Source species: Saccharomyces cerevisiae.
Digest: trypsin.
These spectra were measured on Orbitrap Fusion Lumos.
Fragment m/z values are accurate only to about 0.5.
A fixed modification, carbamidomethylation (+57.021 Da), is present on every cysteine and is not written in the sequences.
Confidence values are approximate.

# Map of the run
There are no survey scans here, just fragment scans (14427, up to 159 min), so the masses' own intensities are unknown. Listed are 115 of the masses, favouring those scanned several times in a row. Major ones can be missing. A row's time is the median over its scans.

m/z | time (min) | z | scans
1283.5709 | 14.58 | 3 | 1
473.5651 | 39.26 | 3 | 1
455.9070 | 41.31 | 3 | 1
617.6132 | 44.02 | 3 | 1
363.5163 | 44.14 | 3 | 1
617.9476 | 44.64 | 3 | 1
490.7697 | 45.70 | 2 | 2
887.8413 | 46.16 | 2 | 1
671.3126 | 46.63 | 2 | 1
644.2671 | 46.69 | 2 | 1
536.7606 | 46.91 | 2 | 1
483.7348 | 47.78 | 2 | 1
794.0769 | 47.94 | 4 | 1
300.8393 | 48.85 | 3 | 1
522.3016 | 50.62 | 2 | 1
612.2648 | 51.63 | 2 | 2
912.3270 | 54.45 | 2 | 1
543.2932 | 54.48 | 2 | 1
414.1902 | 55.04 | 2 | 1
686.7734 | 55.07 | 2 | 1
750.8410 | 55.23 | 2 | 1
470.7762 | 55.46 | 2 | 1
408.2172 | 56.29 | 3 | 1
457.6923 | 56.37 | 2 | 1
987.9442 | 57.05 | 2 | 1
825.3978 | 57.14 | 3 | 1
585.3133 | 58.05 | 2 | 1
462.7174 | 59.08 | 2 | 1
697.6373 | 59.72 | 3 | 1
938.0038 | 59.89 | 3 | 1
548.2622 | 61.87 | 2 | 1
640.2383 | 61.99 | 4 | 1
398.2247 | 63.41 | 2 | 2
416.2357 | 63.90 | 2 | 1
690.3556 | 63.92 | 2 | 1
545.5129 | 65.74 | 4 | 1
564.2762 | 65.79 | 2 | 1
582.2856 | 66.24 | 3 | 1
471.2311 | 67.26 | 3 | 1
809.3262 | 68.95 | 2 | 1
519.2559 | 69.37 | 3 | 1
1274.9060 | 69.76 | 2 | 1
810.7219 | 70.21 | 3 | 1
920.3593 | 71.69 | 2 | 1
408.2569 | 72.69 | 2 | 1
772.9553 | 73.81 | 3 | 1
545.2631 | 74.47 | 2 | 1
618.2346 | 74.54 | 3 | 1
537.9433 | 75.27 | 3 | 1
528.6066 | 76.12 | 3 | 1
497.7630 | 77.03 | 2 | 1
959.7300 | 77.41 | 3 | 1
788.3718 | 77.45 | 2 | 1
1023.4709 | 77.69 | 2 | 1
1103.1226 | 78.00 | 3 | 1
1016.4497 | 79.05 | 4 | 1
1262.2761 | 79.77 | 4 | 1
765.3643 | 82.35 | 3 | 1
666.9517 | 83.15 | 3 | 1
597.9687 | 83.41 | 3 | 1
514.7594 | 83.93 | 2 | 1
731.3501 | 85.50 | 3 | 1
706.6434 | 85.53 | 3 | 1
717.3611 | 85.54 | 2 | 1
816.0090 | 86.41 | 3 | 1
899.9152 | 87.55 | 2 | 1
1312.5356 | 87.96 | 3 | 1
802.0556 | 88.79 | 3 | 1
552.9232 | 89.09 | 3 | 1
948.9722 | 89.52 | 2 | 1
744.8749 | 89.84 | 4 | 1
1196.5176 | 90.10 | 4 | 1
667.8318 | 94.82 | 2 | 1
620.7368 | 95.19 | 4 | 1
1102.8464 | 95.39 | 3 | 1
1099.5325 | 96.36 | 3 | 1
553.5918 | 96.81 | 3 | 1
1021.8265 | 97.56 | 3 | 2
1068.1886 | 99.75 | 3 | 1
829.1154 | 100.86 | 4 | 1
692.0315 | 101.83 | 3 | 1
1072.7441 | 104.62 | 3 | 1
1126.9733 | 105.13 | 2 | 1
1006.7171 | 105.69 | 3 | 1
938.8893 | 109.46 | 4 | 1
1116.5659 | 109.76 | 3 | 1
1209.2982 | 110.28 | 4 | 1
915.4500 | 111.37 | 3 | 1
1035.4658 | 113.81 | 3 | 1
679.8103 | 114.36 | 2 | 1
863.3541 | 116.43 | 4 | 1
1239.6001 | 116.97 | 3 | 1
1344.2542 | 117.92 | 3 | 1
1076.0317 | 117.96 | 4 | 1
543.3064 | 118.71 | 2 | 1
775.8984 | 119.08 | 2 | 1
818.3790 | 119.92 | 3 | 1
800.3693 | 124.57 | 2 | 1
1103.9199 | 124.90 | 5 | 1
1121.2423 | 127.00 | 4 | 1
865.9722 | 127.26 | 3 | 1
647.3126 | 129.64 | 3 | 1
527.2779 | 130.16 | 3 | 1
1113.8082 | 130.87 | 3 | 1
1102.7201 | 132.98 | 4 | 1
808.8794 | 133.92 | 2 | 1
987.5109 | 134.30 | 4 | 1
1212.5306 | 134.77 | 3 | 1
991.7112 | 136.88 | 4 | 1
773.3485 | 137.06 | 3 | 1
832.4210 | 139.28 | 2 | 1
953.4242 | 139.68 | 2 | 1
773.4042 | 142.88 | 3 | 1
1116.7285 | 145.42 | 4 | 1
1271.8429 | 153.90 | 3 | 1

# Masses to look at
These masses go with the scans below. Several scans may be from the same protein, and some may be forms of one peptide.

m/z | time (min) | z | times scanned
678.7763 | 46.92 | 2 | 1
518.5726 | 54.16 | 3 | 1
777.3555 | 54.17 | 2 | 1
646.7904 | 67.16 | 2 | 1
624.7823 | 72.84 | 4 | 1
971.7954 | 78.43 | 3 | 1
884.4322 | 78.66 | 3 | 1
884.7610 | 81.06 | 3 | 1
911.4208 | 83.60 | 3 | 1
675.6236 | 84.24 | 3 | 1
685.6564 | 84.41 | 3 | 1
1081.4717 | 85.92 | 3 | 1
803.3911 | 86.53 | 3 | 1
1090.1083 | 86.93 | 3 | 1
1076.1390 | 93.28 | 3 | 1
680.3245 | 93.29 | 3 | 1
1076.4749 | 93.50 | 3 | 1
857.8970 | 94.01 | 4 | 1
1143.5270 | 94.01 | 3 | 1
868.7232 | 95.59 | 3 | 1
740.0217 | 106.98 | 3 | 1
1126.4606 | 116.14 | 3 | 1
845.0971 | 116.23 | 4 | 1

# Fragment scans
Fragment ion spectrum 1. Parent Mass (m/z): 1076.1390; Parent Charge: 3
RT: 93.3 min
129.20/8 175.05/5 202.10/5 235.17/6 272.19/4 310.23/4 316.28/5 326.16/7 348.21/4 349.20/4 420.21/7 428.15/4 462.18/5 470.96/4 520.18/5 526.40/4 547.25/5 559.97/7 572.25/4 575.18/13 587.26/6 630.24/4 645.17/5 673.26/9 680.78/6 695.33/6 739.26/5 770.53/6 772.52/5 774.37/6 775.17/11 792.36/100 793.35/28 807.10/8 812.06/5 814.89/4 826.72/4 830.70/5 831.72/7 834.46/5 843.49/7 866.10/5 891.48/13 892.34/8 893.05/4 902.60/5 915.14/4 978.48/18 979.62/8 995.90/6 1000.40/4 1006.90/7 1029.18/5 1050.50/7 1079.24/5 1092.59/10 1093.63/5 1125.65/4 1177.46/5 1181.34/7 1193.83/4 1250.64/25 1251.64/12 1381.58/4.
Interpreted peaks: 326.16 = b3, 348.21 = y7(2+), 349.20 = y3, 420.21 = y4, 462.18 = b5-H3PO4, 575.18 = b6-H3PO4, 673.26 = b6, 695.33 = y7, 774.37 = y8-H2O, 792.36 = y8, 793.35 = y8 M+1, 891.48 = y9, 892.34 = y9 M+1, 978.48 = y10, 979.62 = y10 M+1, 1092.59 = y11, 1093.63 = y11 M+1, 1250.64 = y13, 1251.64 = y13 M+1, 1381.58 = y14
Likeliest peptide: TGS[Phospho]PHLPQGTMDAEQTNMGTNSVPTSSASSR
Assignment confidence: more likely than not
Alternatives: T[Phospho]GSPHLPQGTMDAEQTNMGTNSVPTSSASSR (less likely)
Too few site-determining ions to place the modification firmly.

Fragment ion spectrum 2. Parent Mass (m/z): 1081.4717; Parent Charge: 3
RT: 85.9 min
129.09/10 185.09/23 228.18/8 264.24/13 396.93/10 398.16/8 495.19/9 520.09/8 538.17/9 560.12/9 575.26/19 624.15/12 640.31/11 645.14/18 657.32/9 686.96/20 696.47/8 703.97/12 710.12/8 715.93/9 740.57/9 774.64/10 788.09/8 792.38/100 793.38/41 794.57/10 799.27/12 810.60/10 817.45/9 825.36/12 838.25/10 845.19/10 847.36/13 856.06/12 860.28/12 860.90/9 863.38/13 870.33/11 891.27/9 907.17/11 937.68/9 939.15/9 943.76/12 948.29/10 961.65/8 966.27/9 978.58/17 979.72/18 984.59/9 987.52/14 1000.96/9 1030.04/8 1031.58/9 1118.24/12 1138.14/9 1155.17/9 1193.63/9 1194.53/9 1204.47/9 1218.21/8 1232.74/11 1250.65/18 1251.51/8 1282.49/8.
Interpreted peaks: 228.18 = b3-H3PO4, 396.93 = y8(2+), 520.09 = b10-H2O(2+), 560.12 = b5, 575.26 = b6-H3PO4, 792.38 = y8, 793.38 = y8 M+1, 799.27 = y16(2+), 825.36 = b16-H3PO4(2+), 863.38 = y17(2+), 948.29 = b18-H3PO4(2+), 978.58 = y10, 1193.63 = y12, 1250.65 = y13, 1251.51 = y13 M+1
Likeliest peptide: TGS[Phospho]PHLPQGTM[Oxidation]DAEQTNMGTNSVPTSSASSR
Assignment confidence: more likely than not
Alternatives: T[Phospho]GSPHLPQGTM[Oxidation]DAEQTNMGTNSVPTSSASSR (less likely)
Too few site-determining ions to place the modification firmly.

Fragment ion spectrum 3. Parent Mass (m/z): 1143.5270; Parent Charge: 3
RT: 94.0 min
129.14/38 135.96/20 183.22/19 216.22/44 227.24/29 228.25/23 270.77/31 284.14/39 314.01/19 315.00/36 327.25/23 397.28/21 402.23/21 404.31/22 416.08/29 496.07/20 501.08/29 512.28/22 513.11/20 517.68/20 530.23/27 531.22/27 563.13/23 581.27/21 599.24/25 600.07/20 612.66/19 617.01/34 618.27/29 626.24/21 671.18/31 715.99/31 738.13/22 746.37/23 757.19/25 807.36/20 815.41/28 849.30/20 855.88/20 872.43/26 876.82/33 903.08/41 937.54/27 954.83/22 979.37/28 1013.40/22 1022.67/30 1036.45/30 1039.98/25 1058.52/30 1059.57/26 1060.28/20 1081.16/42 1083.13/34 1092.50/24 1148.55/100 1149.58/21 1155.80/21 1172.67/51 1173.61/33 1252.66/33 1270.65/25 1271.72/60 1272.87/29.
Interpreted peaks: 129.14 = y1-H2O, 216.22 = y2-H3PO4, 314.01 = y2, 315.00 = b3 or y5(2+), 402.23 = b4, 530.23 = y5-H3PO4, 531.22 = b5, 618.27 = b6, 746.37 = b7, 807.36 = b16-H2O(2+), 815.41 = b8-H2O, 872.43 = y8-H3PO4, 1058.52 = y10-H3PO4, 1059.57 = y10-H3PO4 M+1, 1092.50 = y20(2+), 1148.55 = b11, 1149.58 = b11 M+1, 1172.67 = y11-H3PO4, 1173.61 = y11-H3PO4 M+1, 1270.65 = y11, 1271.72 = y12-H3PO4, 1272.87 = y12-H3PO4 M+1
Likeliest peptide: KADSESKSEADPEGLSNSNIVNDADNINSIS[Phospho]K
Assignment confidence: highly likely
Alternatives: KADSESKSEADPEGLSNSNIVNDADNINS[Phospho]ISK (less likely)
Too few site-determining ions to place the modification firmly.

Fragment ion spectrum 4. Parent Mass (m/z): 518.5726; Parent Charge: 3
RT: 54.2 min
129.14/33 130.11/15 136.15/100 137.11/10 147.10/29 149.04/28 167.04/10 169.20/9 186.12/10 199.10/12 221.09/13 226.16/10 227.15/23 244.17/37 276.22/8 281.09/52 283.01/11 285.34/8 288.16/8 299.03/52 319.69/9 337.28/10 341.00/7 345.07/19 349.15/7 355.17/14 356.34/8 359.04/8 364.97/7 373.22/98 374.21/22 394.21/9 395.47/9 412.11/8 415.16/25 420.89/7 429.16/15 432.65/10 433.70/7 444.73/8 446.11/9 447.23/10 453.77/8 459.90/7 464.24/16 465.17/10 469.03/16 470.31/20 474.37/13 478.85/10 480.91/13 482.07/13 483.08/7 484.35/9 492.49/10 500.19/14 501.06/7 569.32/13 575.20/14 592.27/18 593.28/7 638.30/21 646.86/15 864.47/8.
Interpreted peaks: 129.14 = y1-H2O, 136.15 = immonium Y, 147.10 = y1, 221.09 = b2, 276.22 = y2, 285.34 = y5(2+), 319.69 = y6-H3PO4(2+), 345.07 = b6(2+), 349.15 = b3, 355.17 = y3-H2O, 373.22 = y3, 374.21 = y3 M+1, 447.23 = b4-NH3, 464.24 = b4, 484.35 = b8-H2O(2+), 569.32 = y5, 575.20 = b5-NH3, 592.27 = b5, 593.28 = b5 M+1, 646.86 = y12-H3PO4(2+), 864.47 = y8-H3PO4
Likeliest peptide: YGKDQPES[Phospho]PVPEK
Assignment confidence: almost certain

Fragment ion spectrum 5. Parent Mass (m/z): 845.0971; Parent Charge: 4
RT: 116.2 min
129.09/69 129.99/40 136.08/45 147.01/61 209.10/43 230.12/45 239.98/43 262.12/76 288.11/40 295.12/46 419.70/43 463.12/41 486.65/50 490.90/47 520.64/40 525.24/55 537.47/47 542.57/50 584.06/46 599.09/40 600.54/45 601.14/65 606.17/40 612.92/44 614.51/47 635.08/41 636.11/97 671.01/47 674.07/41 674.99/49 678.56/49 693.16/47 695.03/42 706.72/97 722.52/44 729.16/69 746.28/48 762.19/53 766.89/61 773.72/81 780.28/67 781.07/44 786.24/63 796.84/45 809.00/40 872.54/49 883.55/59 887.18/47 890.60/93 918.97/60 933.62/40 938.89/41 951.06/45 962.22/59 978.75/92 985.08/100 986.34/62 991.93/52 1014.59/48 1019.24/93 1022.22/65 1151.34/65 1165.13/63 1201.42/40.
Interpreted peaks: 136.08 = immonium Y, 147.01 = y1, 230.12 = b2, 262.12 = y2, 525.24 = b8(2+), 635.08 = y5, 883.55 = y14(2+), 918.97 = y15(2+), 962.22 = y16(2+), 1019.24 = y17(2+), 1022.22 = y8, 1151.34 = y9, 1165.13 = y19(2+)
Likeliest peptide: TQSS[Phospho]ES[Phospho]RLYELSAEDLEKEEEEEDEDK
Assignment confidence: less likely
Alternatives: TQS[Phospho]S[Phospho]ESRLYELSAEDLEKEEEEEDEDK (less likely); TQS[Phospho]SES[Phospho]RLYELSAEDLEKEEEEEDEDK (less likely); TQSS[Phospho]ESRLY[Phospho]ELSAEDLEKEEEEEDEDK (less likely)
Too few site-determining ions to place the modification firmly.

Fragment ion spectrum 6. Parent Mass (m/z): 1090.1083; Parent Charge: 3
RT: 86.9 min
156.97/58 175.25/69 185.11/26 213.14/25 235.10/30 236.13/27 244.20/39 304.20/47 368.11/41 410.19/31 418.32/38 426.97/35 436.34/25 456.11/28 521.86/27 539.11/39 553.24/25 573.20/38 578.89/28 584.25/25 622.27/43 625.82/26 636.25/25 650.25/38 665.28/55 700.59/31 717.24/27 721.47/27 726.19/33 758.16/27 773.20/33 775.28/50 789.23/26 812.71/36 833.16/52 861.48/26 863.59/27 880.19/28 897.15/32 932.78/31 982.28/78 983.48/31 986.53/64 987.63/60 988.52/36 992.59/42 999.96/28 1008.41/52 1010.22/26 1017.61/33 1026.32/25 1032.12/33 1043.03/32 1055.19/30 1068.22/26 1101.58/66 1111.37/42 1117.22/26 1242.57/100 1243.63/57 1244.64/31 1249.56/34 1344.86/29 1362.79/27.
Interpreted peaks: 175.25 = y1, 185.11 = b2, 304.20 = y2, 368.11 = b4-H3PO4, 553.24 = b5, 982.28 = y17(2+), 1008.41 = y8, 1017.61 = y18(2+), 1242.57 = y10, 1243.63 = y10 M+1
Likeliest peptide: SPS[Phospho]NSSLNTS[Phospho]VASSNEESSPHTSNCLEER via the M+1 peak
Assignment confidence: less likely
Alternatives: SPSNSS[Phospho]LNTS[Phospho]VASSNEESSPHTSNCLEER via the M+1 peak (less likely); SPSNS[Phospho]SLNTS[Phospho]VASSNEESSPHTSNCLEER via the M+1 peak (less likely); S[Phospho]PSNSSLNTS[Phospho]VASSNEESSPHTSNCLEER via the M+1 peak (less likely)
Too few site-determining ions to place the modification firmly.

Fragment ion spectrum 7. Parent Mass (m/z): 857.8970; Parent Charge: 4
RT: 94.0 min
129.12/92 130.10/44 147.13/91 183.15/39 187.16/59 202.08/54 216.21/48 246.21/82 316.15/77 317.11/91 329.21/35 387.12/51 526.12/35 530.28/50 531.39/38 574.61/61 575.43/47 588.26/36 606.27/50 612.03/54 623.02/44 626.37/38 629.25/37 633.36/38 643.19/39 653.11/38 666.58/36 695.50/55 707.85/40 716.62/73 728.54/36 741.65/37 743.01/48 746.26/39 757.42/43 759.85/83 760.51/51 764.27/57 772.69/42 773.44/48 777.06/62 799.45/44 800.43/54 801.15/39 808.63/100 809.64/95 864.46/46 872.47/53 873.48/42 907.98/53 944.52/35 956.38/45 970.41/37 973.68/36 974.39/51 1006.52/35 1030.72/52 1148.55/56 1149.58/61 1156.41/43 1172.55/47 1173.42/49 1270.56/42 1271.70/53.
The same neutral mass as scan 3, at another charge and at about the same time. Shared peaks include scan 3's b7, b11 and y11.
Interpreted peaks: 129.12 = y1-H2O, 147.13 = y1, 216.21 = y2-H3PO4, 329.21 = y3-H3PO4, 746.26 = b7, 757.42 = y7-H3PO4, 872.47 = y8-H3PO4, 970.41 = y8, 974.39 = b19(2+), 1030.72 = b20(2+), 1148.55 = b11, 1156.41 = y10, 1172.55 = y11-H3PO4, 1270.56 = y11, 1271.70 = y12-H3PO4
Likeliest peptide: KADSESKSEADPEGLSNSNIVNDADNINSIS[Phospho]K
Assignment confidence: more likely than not
Alternatives: KADSESKSEADPEGLSNSNIVNDADNINS[Phospho]ISK (less likely)
Too few site-determining ions to place the modification firmly.

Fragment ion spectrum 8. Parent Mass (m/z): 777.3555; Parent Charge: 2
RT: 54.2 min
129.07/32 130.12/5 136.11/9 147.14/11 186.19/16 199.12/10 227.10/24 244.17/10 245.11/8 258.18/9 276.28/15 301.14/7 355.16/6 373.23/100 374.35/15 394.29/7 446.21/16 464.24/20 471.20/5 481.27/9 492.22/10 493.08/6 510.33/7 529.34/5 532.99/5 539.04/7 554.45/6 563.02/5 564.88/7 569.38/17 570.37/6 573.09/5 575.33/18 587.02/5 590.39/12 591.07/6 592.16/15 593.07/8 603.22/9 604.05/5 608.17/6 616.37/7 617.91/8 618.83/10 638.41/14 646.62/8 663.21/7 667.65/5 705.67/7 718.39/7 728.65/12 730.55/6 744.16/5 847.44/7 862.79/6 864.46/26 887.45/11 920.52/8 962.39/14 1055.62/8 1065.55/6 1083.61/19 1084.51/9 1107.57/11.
Same neutral mass as scan 4, in a different charge state and at about the same time. The peaks in common include scan 4's b4, b5, y1, y2, y3 and y5.
Interpreted peaks: 129.07 = y1-H2O, 147.14 = y1, 258.18 = y2-H2O, 276.28 = y2, 355.16 = y3-H2O, 373.23 = y3, 374.35 = y3 M+1, 446.21 = b4-H2O, 464.24 = b4, 554.45 = y10-H3PO4(2+), 569.38 = y5, 570.37 = y5 M+1, 575.33 = b5-NH3, 592.16 = b5, 593.07 = b5 M+1, 603.22 = y10(2+), 638.41 = y6-H3PO4, 718.39 = y6-H2O, 728.65 = parent-H3PO4(2+), 847.44 = y7-H2O, 864.46 = y8-H3PO4, 887.45 = b8-H3PO4, 962.39 = y8, 1065.55 = b9-NH3, 1083.61 = b10-H3PO4, 1084.51 = b10-H3PO4 M+1, 1107.57 = y10-H3PO4
Likeliest peptide: YGKDQPES[Phospho]PVPEK
Assignment confidence: almost certain

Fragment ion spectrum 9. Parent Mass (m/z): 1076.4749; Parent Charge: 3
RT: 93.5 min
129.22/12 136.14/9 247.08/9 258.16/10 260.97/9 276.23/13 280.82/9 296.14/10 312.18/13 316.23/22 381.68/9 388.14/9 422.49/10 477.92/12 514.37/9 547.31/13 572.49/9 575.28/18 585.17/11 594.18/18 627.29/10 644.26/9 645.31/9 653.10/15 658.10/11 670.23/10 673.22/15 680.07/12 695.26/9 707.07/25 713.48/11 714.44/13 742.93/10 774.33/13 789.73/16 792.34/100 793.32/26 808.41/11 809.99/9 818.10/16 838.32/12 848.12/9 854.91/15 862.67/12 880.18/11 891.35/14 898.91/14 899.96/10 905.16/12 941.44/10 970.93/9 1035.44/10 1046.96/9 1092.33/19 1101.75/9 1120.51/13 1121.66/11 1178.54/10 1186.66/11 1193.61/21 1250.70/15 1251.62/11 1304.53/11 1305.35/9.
Interpreted peaks: 280.82 = b5(2+), 575.28 = b6-H3PO4, 594.18 = y6, 673.22 = b6, 695.26 = y7, 774.33 = y8-H2O, 792.34 = y8, 793.32 = y8 M+1, 891.35 = y9, 1092.33 = y11, 1193.61 = y12, 1250.70 = y13, 1251.62 = y13 M+1
Likeliest peptide: TGS[Phospho]PHLPQGTMDAEQTNMGTNSVPTSSASSR via the M+1 peak
Assignment confidence: more likely than not
Alternatives: T[Phospho]GSPHLPQGTMDAEQTNMGTNSVPTSSASSR via the M+1 peak (less likely)
Too few site-determining ions to place the modification firmly.

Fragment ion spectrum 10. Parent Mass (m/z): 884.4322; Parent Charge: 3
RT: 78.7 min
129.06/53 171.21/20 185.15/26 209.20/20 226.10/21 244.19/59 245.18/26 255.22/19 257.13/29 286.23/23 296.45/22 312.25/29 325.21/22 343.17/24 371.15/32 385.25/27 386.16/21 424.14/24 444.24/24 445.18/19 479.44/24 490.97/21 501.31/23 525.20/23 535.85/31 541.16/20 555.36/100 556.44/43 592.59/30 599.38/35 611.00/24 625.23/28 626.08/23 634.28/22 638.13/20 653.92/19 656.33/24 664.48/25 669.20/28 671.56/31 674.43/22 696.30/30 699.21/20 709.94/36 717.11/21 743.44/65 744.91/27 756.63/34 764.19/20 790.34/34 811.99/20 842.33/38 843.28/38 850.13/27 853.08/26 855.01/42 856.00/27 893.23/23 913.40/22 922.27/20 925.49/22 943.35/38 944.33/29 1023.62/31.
Interpreted peaks: 129.06 = y1-H2O or b2(2+), 226.10 = y2-H2O, 244.19 = y2, 257.13 = b2, 385.25 = b3, 555.36 = y5, 556.44 = y5 M+1, 599.38 = y12-H3PO4(2+), 634.28 = b13-H2O(2+), 656.33 = y6, 743.44 = y7, 842.33 = b8, 855.01 = y17(2+), 913.40 = y9, 925.49 = b9-H2O, 943.35 = b9
Likeliest peptide: KQQPTGDSTPSGTATNS[Phospho]AVSTPLTPK
Assignment confidence: less likely
Alternatives: KQQPTGDSTPSGT[Phospho]ATNSAVSTPLTPK (less likely); KQQPTGDSTPSGTAT[Phospho]NSAVSTPLTPK (less likely); KQQPTGDSTPS[Phospho]GTATNSAVSTPLTPK (less likely)
Too few site-determining ions to place the modification firmly.

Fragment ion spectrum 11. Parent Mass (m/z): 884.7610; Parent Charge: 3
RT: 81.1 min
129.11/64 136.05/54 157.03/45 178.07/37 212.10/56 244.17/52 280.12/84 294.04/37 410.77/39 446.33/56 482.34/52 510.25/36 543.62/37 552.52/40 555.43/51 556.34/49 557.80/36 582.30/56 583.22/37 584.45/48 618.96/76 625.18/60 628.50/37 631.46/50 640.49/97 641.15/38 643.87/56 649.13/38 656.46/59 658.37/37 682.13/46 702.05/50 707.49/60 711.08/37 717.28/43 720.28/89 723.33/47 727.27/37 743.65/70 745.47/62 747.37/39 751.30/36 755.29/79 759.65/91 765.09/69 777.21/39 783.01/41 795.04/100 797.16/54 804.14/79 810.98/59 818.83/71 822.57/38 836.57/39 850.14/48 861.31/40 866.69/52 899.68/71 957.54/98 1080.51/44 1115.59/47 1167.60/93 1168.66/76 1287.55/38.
Interpreted peaks: 129.11 = y1-H2O or b2(2+), 244.17 = y2, 482.34 = b4, 555.43 = y5, 640.49 = b6, 656.46 = y6, 723.33 = y15(2+), 743.65 = y7, 1115.59 = y11
Likeliest peptide: KQQPTGDSTPS[Phospho]GTATN[Deamidated]SAVSTPLTPK
Assignment confidence: about even
Alternatives: KQQPTGDST[Phospho]PSGTATNSAVSTPLTPK via the M+1 peak (less likely)

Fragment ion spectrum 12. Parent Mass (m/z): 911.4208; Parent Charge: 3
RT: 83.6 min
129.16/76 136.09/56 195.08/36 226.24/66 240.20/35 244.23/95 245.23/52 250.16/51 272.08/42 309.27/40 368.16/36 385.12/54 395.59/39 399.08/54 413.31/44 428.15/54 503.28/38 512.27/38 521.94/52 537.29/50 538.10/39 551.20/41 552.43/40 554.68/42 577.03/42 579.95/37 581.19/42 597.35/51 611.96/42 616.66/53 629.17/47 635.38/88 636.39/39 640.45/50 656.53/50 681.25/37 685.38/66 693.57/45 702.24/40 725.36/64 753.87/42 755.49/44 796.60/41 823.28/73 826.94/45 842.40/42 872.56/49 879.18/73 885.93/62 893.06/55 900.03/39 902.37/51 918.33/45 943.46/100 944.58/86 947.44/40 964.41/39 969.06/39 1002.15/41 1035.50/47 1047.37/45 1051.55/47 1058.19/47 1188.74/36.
Interpreted peaks: 129.16 = y1-H2O or b2(2+), 244.23 = y2, 385.12 = b3, 635.38 = y5, 636.39 = y5 M+1, 640.45 = b6, 755.49 = b7, 823.28 = y7, 842.40 = b8, 943.46 = b9
Likeliest peptide: KQQPTGDSTPSGTATNS[Phospho]AVSTPLT[Phospho]PK via the M+1 peak
Assignment confidence: less likely
Alternatives: KQQPTGDSTPSGT[Phospho]ATNSAVSTPLT[Phospho]PK via the M+1 peak (less likely); KQQPTGDSTPS[Phospho]GTATNSAVSTPLT[Phospho]PK via the M+1 peak (less likely); KQQPTGDSTPSGTAT[Phospho]NSAVSTPLT[Phospho]PK via the M+1 peak (less likely)
Too few site-determining ions to place the modification firmly.

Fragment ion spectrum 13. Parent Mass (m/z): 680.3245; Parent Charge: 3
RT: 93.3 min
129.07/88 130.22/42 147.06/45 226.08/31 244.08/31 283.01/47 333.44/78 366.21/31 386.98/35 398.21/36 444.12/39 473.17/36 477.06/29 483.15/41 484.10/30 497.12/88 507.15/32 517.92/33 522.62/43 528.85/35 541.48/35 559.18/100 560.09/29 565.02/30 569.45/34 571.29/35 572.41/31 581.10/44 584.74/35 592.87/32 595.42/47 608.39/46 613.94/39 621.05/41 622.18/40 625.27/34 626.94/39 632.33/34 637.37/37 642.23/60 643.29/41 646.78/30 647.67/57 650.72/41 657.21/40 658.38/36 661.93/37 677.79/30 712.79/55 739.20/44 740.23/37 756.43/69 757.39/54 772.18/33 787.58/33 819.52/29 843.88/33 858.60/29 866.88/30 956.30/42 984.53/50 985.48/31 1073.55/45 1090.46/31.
Interpreted peaks: 129.07 = y1-H2O, 147.06 = y1, 559.18 = y5, 560.09 = y5 M+1, 642.23 = y11(2+), 647.67 = parent-H3PO4(3+), 740.23 = y6, 756.43 = b7, 956.30 = y8, 984.53 = b9, 985.48 = b9 M+1
Likeliest peptide: KMPVSNVIDVSET[Phospho]PEGEK
Assignment confidence: highly likely
Alternatives: KMPVSNVIDVS[Phospho]ETPEGEK (less likely)
Too few site-determining ions to place the modification firmly.

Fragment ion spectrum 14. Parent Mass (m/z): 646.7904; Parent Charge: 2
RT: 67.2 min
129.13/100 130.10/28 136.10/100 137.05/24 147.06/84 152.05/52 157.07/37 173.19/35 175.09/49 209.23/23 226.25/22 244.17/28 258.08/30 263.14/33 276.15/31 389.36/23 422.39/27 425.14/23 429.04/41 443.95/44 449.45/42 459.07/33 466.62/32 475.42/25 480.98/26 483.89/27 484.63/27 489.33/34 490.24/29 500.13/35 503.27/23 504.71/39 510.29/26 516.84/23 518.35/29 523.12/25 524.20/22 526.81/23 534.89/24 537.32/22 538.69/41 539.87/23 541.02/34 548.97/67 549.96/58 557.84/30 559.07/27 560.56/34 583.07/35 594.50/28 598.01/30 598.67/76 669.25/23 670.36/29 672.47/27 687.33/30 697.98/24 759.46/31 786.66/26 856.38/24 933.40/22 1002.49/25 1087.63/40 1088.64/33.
Interpreted peaks: 129.13 = y1-H2O, 147.06 = y1 or a2, 157.07 = b2-H2O, 175.09 = b2, 244.17 = b3-H2O, 276.15 = y2, 389.36 = y3, 523.12 = b6, 598.01 = parent-H3PO4(2+), 672.47 = y6-H3PO4, 759.46 = y7-H3PO4, 933.40 = y9-H3PO4
Likeliest peptide: SSSSSSS[Phospho]ITLEK
Assignment confidence: more likely than not
Alternatives: SSSSSS[Phospho]SITLEK (less likely)
Too few site-determining ions to place the modification firmly.

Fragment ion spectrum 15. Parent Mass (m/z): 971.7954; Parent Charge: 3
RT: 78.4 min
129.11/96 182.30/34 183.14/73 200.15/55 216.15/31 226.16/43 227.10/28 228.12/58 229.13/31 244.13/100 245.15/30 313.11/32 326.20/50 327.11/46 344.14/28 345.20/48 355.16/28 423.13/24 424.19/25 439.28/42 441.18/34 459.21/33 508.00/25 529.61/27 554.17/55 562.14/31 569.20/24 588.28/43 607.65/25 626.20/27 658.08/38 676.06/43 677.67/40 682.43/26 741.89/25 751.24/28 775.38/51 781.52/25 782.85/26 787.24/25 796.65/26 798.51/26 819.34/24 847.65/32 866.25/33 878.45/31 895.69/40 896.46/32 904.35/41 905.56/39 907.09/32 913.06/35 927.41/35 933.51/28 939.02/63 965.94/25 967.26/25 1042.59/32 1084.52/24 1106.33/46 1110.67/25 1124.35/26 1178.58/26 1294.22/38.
Interpreted peaks: 129.11 = y1-H2O, 200.15 = a2, 226.16 = y2-H2O, 228.12 = b2, 244.13 = y2, 344.14 = a4, 345.20 = y3, 355.16 = b4-NH3, 441.18 = b5-H2O, 459.21 = b5, 554.17 = y14(3+), 569.20 = b6-H2O or y5-H2O, 775.38 = y7, 781.52 = y14-H3PO4(2+), 847.65 = y22(3+), 904.35 = y8, 939.02 = parent-H3PO4(3+), 1178.58 = y21-H3PO4(2+), 1294.22 = y24-H3PO4(2+)
Likeliest peptide: QVGSSKPEVIDLDTES[Phospho]DQESTNKTPK via the M+1 peak
Assignment confidence: less likely
Alternatives: QVGSSKPEVIDLDT[Phospho]ESDQESTNKTPK via the M+1 peak (less likely); QVGSS[Phospho]KPEVIDLDTESDQESTNKTPK via the M+1 peak (less likely)
Too few site-determining ions to place the modification firmly.

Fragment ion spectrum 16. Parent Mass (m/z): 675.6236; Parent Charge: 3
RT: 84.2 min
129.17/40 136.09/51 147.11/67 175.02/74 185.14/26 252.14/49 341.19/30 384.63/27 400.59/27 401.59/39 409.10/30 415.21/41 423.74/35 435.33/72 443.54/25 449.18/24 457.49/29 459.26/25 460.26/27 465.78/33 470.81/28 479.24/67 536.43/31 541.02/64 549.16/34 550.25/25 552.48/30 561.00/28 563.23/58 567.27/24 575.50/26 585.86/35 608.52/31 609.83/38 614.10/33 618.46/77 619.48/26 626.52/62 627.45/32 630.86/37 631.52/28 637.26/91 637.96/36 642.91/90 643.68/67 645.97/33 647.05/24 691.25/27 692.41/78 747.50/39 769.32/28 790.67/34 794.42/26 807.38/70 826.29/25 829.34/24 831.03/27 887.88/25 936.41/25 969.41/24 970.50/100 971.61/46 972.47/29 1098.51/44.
Interpreted peaks: 136.09 = immonium Y, 175.02 = y1, 185.14 = b2-H3PO4, 415.21 = b7-H3PO4(2+), 435.33 = y3, 479.24 = b8-H3PO4(2+), 561.00 = b9-H3PO4(2+), 563.23 = y4, 609.83 = b9(2+), 618.46 = y9(2+) or b10-H3PO4(2+), 642.91 = parent-H3PO4(3+), 692.41 = y5, 807.38 = y6, 829.34 = b7-H3PO4, 970.50 = y7, 971.61 = y7 M+1, 1098.51 = y8
Likeliest peptide: S[Phospho]DTDKYHQYDEQFIR
Assignment confidence: highly likely
Alternatives: SDT[Phospho]DKYHQYDEQFIR (less likely)
Too few site-determining ions to place the modification firmly.

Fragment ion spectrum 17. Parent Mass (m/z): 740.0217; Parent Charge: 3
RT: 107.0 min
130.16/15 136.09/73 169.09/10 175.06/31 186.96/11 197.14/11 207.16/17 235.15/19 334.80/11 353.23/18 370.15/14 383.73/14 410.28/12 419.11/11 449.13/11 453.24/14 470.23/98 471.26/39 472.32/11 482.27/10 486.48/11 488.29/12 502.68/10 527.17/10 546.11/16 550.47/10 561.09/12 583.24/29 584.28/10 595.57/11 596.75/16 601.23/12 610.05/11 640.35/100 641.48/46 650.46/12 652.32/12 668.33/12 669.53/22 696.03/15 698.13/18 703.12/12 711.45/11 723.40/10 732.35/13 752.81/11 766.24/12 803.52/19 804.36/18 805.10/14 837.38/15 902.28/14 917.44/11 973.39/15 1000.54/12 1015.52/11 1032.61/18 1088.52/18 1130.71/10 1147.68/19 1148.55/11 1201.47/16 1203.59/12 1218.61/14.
Interpreted peaks: 136.09 = immonium Y, 175.06 = y1, 334.80 = b6-H3PO4(2+), 370.15 = b7-H3PO4(2+), 383.73 = b6(2+), 419.11 = b7(2+), 453.24 = y4-NH3, 470.23 = y4, 471.26 = y4 M+1, 583.24 = y5, 584.28 = y5 M+1, 610.05 = y11(2+), 640.35 = y6, 641.48 = y6 M+1, 668.33 = b6-H3PO4, 766.24 = b6, 803.52 = y7, 837.38 = b7, 917.44 = y8, 1000.54 = b8, 1032.61 = y9, 1088.52 = b10-H3PO4, 1147.68 = y10, 1148.55 = y10 M+1, 1203.59 = b11-H3PO4, 1218.61 = y11
Likeliest peptide: S[Phospho]NSRIQAYADDNYGLPVVR
Assignment confidence: about even
Alternatives: SNS[Phospho]RIQAYADDNYGLPVVR (less likely)
Too few site-determining ions to place the modification firmly.

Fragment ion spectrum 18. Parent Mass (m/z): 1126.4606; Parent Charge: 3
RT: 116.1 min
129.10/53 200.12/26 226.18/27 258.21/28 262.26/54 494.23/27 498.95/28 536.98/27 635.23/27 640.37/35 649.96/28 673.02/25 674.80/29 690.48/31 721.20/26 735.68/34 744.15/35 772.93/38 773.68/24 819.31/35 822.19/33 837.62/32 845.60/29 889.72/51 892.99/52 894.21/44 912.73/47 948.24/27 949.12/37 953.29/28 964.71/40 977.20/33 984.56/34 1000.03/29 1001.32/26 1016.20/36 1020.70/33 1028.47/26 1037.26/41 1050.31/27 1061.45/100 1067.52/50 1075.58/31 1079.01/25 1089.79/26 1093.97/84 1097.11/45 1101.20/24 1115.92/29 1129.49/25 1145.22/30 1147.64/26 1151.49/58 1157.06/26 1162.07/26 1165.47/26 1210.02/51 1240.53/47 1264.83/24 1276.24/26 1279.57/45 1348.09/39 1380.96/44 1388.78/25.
Interpreted peaks: 129.10 = y1-H2O, 262.26 = y2, 635.23 = y5, 640.37 = y10(2+), 819.31 = y13(2+), 1001.32 = b17-H3PO4(2+), 1050.31 = b17(2+), 1093.97 = parent-H3PO4(3+), 1129.49 = b19-H3PO4(2+), 1151.49 = y9, 1279.57 = y10
Likeliest peptide: T[Phospho]QSSESRLY[Phospho]ELSAEDLEKEEEEEDEDK
Assignment confidence: less likely
Alternatives: T[Phospho]QSSESRLYELS[Phospho]AEDLEKEEEEEDEDK (less likely); T[Phospho]QSS[Phospho]ESRLYELSAEDLEKEEEEEDEDK (less likely); T[Phospho]QS[Phospho]SESRLYELSAEDLEKEEEEEDEDK (less likely)
Too few site-determining ions to place the modification firmly.

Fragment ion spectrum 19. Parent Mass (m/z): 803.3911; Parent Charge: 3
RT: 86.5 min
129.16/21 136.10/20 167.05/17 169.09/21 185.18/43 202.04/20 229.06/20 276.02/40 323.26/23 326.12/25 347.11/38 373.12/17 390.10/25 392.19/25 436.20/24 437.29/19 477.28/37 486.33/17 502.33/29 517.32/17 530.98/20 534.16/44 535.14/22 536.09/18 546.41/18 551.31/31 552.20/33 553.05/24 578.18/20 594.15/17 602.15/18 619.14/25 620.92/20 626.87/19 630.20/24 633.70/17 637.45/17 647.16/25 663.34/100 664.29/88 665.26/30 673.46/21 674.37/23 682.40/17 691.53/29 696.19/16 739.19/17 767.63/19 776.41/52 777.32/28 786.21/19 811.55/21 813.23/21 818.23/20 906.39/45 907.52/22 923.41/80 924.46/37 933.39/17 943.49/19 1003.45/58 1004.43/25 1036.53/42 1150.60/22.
Interpreted peaks: 229.06 = y2-NH3, 276.02 = b2, 326.12 = y6(2+), 347.11 = b3, 502.33 = y10(2+), 620.92 = y13-H3PO4(2+), 906.39 = y9, 907.52 = y9 M+1, 923.41 = b18(2+), 933.39 = y18(2+), 1003.45 = y10, 1004.43 = y10 M+1
Likeliest peptide: FQAVPKPTSNAS[Phospho]PPPASSGFNAR
Assignment confidence: about even
Alternatives: FQAVPKPT[Phospho]SNASPPPASSGFNAR (less likely); FQAVPKPTS[Phospho]NASPPPASSGFNAR (less likely)
Too few site-determining ions to place the modification firmly.

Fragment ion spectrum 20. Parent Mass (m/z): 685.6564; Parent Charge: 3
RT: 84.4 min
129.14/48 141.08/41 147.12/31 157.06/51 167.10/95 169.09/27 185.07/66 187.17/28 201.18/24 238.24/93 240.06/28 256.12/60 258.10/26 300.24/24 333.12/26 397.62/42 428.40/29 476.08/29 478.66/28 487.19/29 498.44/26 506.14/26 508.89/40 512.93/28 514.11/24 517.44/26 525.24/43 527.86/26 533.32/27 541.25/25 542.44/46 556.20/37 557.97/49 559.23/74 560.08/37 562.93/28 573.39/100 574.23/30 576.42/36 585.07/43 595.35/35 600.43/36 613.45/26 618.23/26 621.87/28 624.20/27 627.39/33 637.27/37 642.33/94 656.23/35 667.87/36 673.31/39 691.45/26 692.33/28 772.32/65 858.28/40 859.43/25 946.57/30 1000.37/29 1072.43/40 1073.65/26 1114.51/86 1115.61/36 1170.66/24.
Relative to scan 13, the neutral mass is about 16.00 Da heavier. Recurring here: that scan's y1. Moved by the same mass: scan 13's b7 to 772.32, b9 to 1000.37.
Interpreted peaks: 129.14 = y1-H2O, 147.12 = y1, 167.10 = y3(2+), 187.17 = b3(2+), 258.10 = b2-H2O or y2-H2O, 333.12 = y3, 478.66 = y8(2+), 559.23 = y5 or b5, 642.33 = y11(2+) or y6-H3PO4, 673.31 = b6, 772.32 = b7, 858.28 = y8-H3PO4, 859.43 = y8-H3PO4 M+1, 1000.37 = b9, 1170.66 = y10
Likeliest peptide: KM[Oxidation]PVSNVIDVSET[Phospho]PEGEK
Assignment confidence: more likely than not
Alternatives: KM[Oxidation]PVSNVIDVS[Phospho]ETPEGEK (less likely)
Too few site-determining ions to place the modification firmly.

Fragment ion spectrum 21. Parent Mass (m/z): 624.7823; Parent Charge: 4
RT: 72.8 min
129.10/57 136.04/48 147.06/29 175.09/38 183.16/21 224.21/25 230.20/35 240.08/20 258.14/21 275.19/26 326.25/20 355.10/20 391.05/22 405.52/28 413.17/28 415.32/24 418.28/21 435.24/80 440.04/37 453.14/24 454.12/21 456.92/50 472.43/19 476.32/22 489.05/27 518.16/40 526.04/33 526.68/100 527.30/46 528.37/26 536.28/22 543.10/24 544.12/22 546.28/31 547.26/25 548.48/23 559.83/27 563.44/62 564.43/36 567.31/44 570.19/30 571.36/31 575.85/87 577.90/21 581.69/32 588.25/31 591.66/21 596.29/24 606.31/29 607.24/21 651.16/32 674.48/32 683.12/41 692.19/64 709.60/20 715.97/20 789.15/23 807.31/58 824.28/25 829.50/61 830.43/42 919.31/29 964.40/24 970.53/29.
Interpreted peaks: 136.04 = immonium Y, 175.09 = y1, 326.25 = b4-H3PO4, 418.28 = y3-NH3, 435.24 = y3, 563.44 = y4, 581.69 = y13(3+), 692.19 = y5, 807.31 = y6, 970.53 = y7
Likeliest peptide: GGQT[Phospho]KSDTDKYHQYDEQFIR
Assignment confidence: less likely
Alternatives: GGQTKS[Phospho]DTDKYHQYDEQFIR (less likely); GGQTKSDT[Phospho]DKYHQYDEQFIR (less likely); GGQTKSDTDKY[Phospho]HQYDEQFIR (less likely)
Too few site-determining ions to place the modification firmly.

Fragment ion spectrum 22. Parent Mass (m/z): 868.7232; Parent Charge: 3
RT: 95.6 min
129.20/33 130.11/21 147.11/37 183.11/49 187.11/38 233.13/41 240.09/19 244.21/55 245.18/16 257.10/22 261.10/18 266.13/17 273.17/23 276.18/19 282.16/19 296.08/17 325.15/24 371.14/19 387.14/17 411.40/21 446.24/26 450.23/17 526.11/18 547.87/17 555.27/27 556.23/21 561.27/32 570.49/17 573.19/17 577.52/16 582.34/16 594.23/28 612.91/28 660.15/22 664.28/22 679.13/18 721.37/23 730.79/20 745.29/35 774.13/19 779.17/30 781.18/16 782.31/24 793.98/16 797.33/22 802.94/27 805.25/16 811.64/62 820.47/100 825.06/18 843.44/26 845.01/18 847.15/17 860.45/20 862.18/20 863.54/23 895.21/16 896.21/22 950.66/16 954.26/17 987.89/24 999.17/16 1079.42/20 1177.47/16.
Interpreted peaks: nothing assigned
Likeliest peptide: unassigned

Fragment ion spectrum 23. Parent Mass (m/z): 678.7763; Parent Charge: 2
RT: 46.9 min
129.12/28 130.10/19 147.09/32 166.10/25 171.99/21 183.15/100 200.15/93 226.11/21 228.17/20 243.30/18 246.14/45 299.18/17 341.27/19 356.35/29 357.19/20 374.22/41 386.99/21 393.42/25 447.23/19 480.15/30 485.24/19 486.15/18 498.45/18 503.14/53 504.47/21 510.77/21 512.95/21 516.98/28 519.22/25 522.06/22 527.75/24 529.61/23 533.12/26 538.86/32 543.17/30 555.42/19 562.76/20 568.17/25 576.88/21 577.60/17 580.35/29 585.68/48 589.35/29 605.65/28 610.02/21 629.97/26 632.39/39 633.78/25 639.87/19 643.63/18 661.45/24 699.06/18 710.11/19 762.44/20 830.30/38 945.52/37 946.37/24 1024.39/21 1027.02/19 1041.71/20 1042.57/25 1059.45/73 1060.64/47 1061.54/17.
Interpreted peaks: 129.12 = y1-H2O, 147.09 = y1, 171.99 = a2, 183.15 = b2-NH3, 200.15 = b2, 228.17 = y2-H2O, 246.14 = y2, 374.22 = y3, 485.24 = y4-H2O, 503.14 = y4, 568.17 = a5, 629.97 = parent-H3PO4(2+), 632.39 = y5, 830.30 = y7-H3PO4, 945.52 = y8-H3PO4, 946.37 = y8-H3PO4 M+1, 1059.45 = y9-H3PO4, 1060.64 = y9-H3PO4 M+1
Likeliest peptide: AQNDS[Phospho]EEEQVK
Assignment confidence: almost certain

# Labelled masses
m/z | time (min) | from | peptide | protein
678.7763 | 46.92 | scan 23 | AQNDS[Phospho]EEEQVK | NAP1
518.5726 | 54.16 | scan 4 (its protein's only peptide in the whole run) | YGKDQPES[Phospho]PVPEK | NGL2 (rests on one peptide)
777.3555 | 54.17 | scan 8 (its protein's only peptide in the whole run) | YGKDQPES[Phospho]PVPEK | NGL2 (rests on one peptide)
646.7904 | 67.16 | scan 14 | SSSSSSS[Phospho]ITLEK (site uncertain) | ECM30
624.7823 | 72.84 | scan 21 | GGQT[Phospho]KSDTDKYHQYDEQFIR (site uncertain) | TCD2
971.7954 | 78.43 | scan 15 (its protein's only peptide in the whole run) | QVGSSKPEVIDLDTES[Phospho]DQESTNKTPK via the M+1 peak (site uncertain) | RFC1 (rests on one peptide)
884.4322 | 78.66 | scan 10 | KQQPTGDSTPSGTATNS[Phospho]AVSTPLTPK (site uncertain) | CCR4
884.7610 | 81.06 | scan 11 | KQQPTGDSTPS[Phospho]GTATN[Deamidated]SAVSTPLTPK (only a guess) | CCR4, if the peptide is right
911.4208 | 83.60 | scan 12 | KQQPTGDSTPSGTATNS[Phospho]AVSTPLT[Phospho]PK via the M+1 peak (only a guess) | CCR4, if the peptide is right
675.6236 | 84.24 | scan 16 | S[Phospho]DTDKYHQYDEQFIR (site uncertain) | TCD2
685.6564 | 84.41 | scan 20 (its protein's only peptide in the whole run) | KM[Oxidation]PVSNVIDVSET[Phospho]PEGEK (site uncertain) | RFC1 (rests on one peptide)
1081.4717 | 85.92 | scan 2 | TGS[Phospho]PHLPQGTM[Oxidation]DAEQTNMGTNSVPTSSASSR (site uncertain) | VIP1
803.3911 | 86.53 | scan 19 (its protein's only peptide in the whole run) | FQAVPKPTSNAS[Phospho]PPPASSGFNAR (site uncertain) | BUR2 (rests on one peptide)
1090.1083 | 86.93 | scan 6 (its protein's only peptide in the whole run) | SPS[Phospho]NSSLNTS[Phospho]VASSNEESSPHTSNCLEER via the M+1 peak (only a guess) | ISF1, if the peptide is right (rests on one peptide)
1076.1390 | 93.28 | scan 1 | TGS[Phospho]PHLPQGTMDAEQTNMGTNSVPTSSASSR (site uncertain) | VIP1
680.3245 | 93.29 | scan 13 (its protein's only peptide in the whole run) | KMPVSNVIDVSET[Phospho]PEGEK (site uncertain) | RFC1 (rests on one peptide)
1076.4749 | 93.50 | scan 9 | TGS[Phospho]PHLPQGTMDAEQTNMGTNSVPTSSASSR via the M+1 peak (site uncertain) | VIP1
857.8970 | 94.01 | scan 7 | KADSESKSEADPEGLSNSNIVNDADNINSIS[Phospho]K (site uncertain) | VIP1
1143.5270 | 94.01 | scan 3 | KADSESKSEADPEGLSNSNIVNDADNINSIS[Phospho]K (site uncertain) | VIP1
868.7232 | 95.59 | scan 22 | unknown | -
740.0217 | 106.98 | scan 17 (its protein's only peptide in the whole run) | S[Phospho]NSRIQAYADDNYGLPVVR (site uncertain) | GEA2 (rests on one peptide)
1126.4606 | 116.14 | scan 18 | T[Phospho]QSSESRLY[Phospho]ELSAEDLEKEEEEEDEDK (only a guess) | MDG1, if the peptide is right
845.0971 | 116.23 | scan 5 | TQSS[Phospho]ES[Phospho]RLYELSAEDLEKEEEEEDEDK (only a guess) | MDG1, if the peptide is right

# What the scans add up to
- Scans 1, 2, 3, 7 and 9: 2 peptides of Inositol hexakisphosphate and diphosphoinositol-pentakisphosphate kinase (VIP1, Q06685). These scans cover residues 111-173 of its 1146 residues.
- Scans 13, 15 and 20: 2 peptides of Replication factor C subunit 1 (RFC1, P38630). These scans cover residues 25-68 of its 861 residues.
- Scans 16 and 21: 2 peptides of tRNA threonylcarbamoyladenosine dehydratase 2 (TCD2, P36101). These scans cover residues 47-66 of its 447 residues.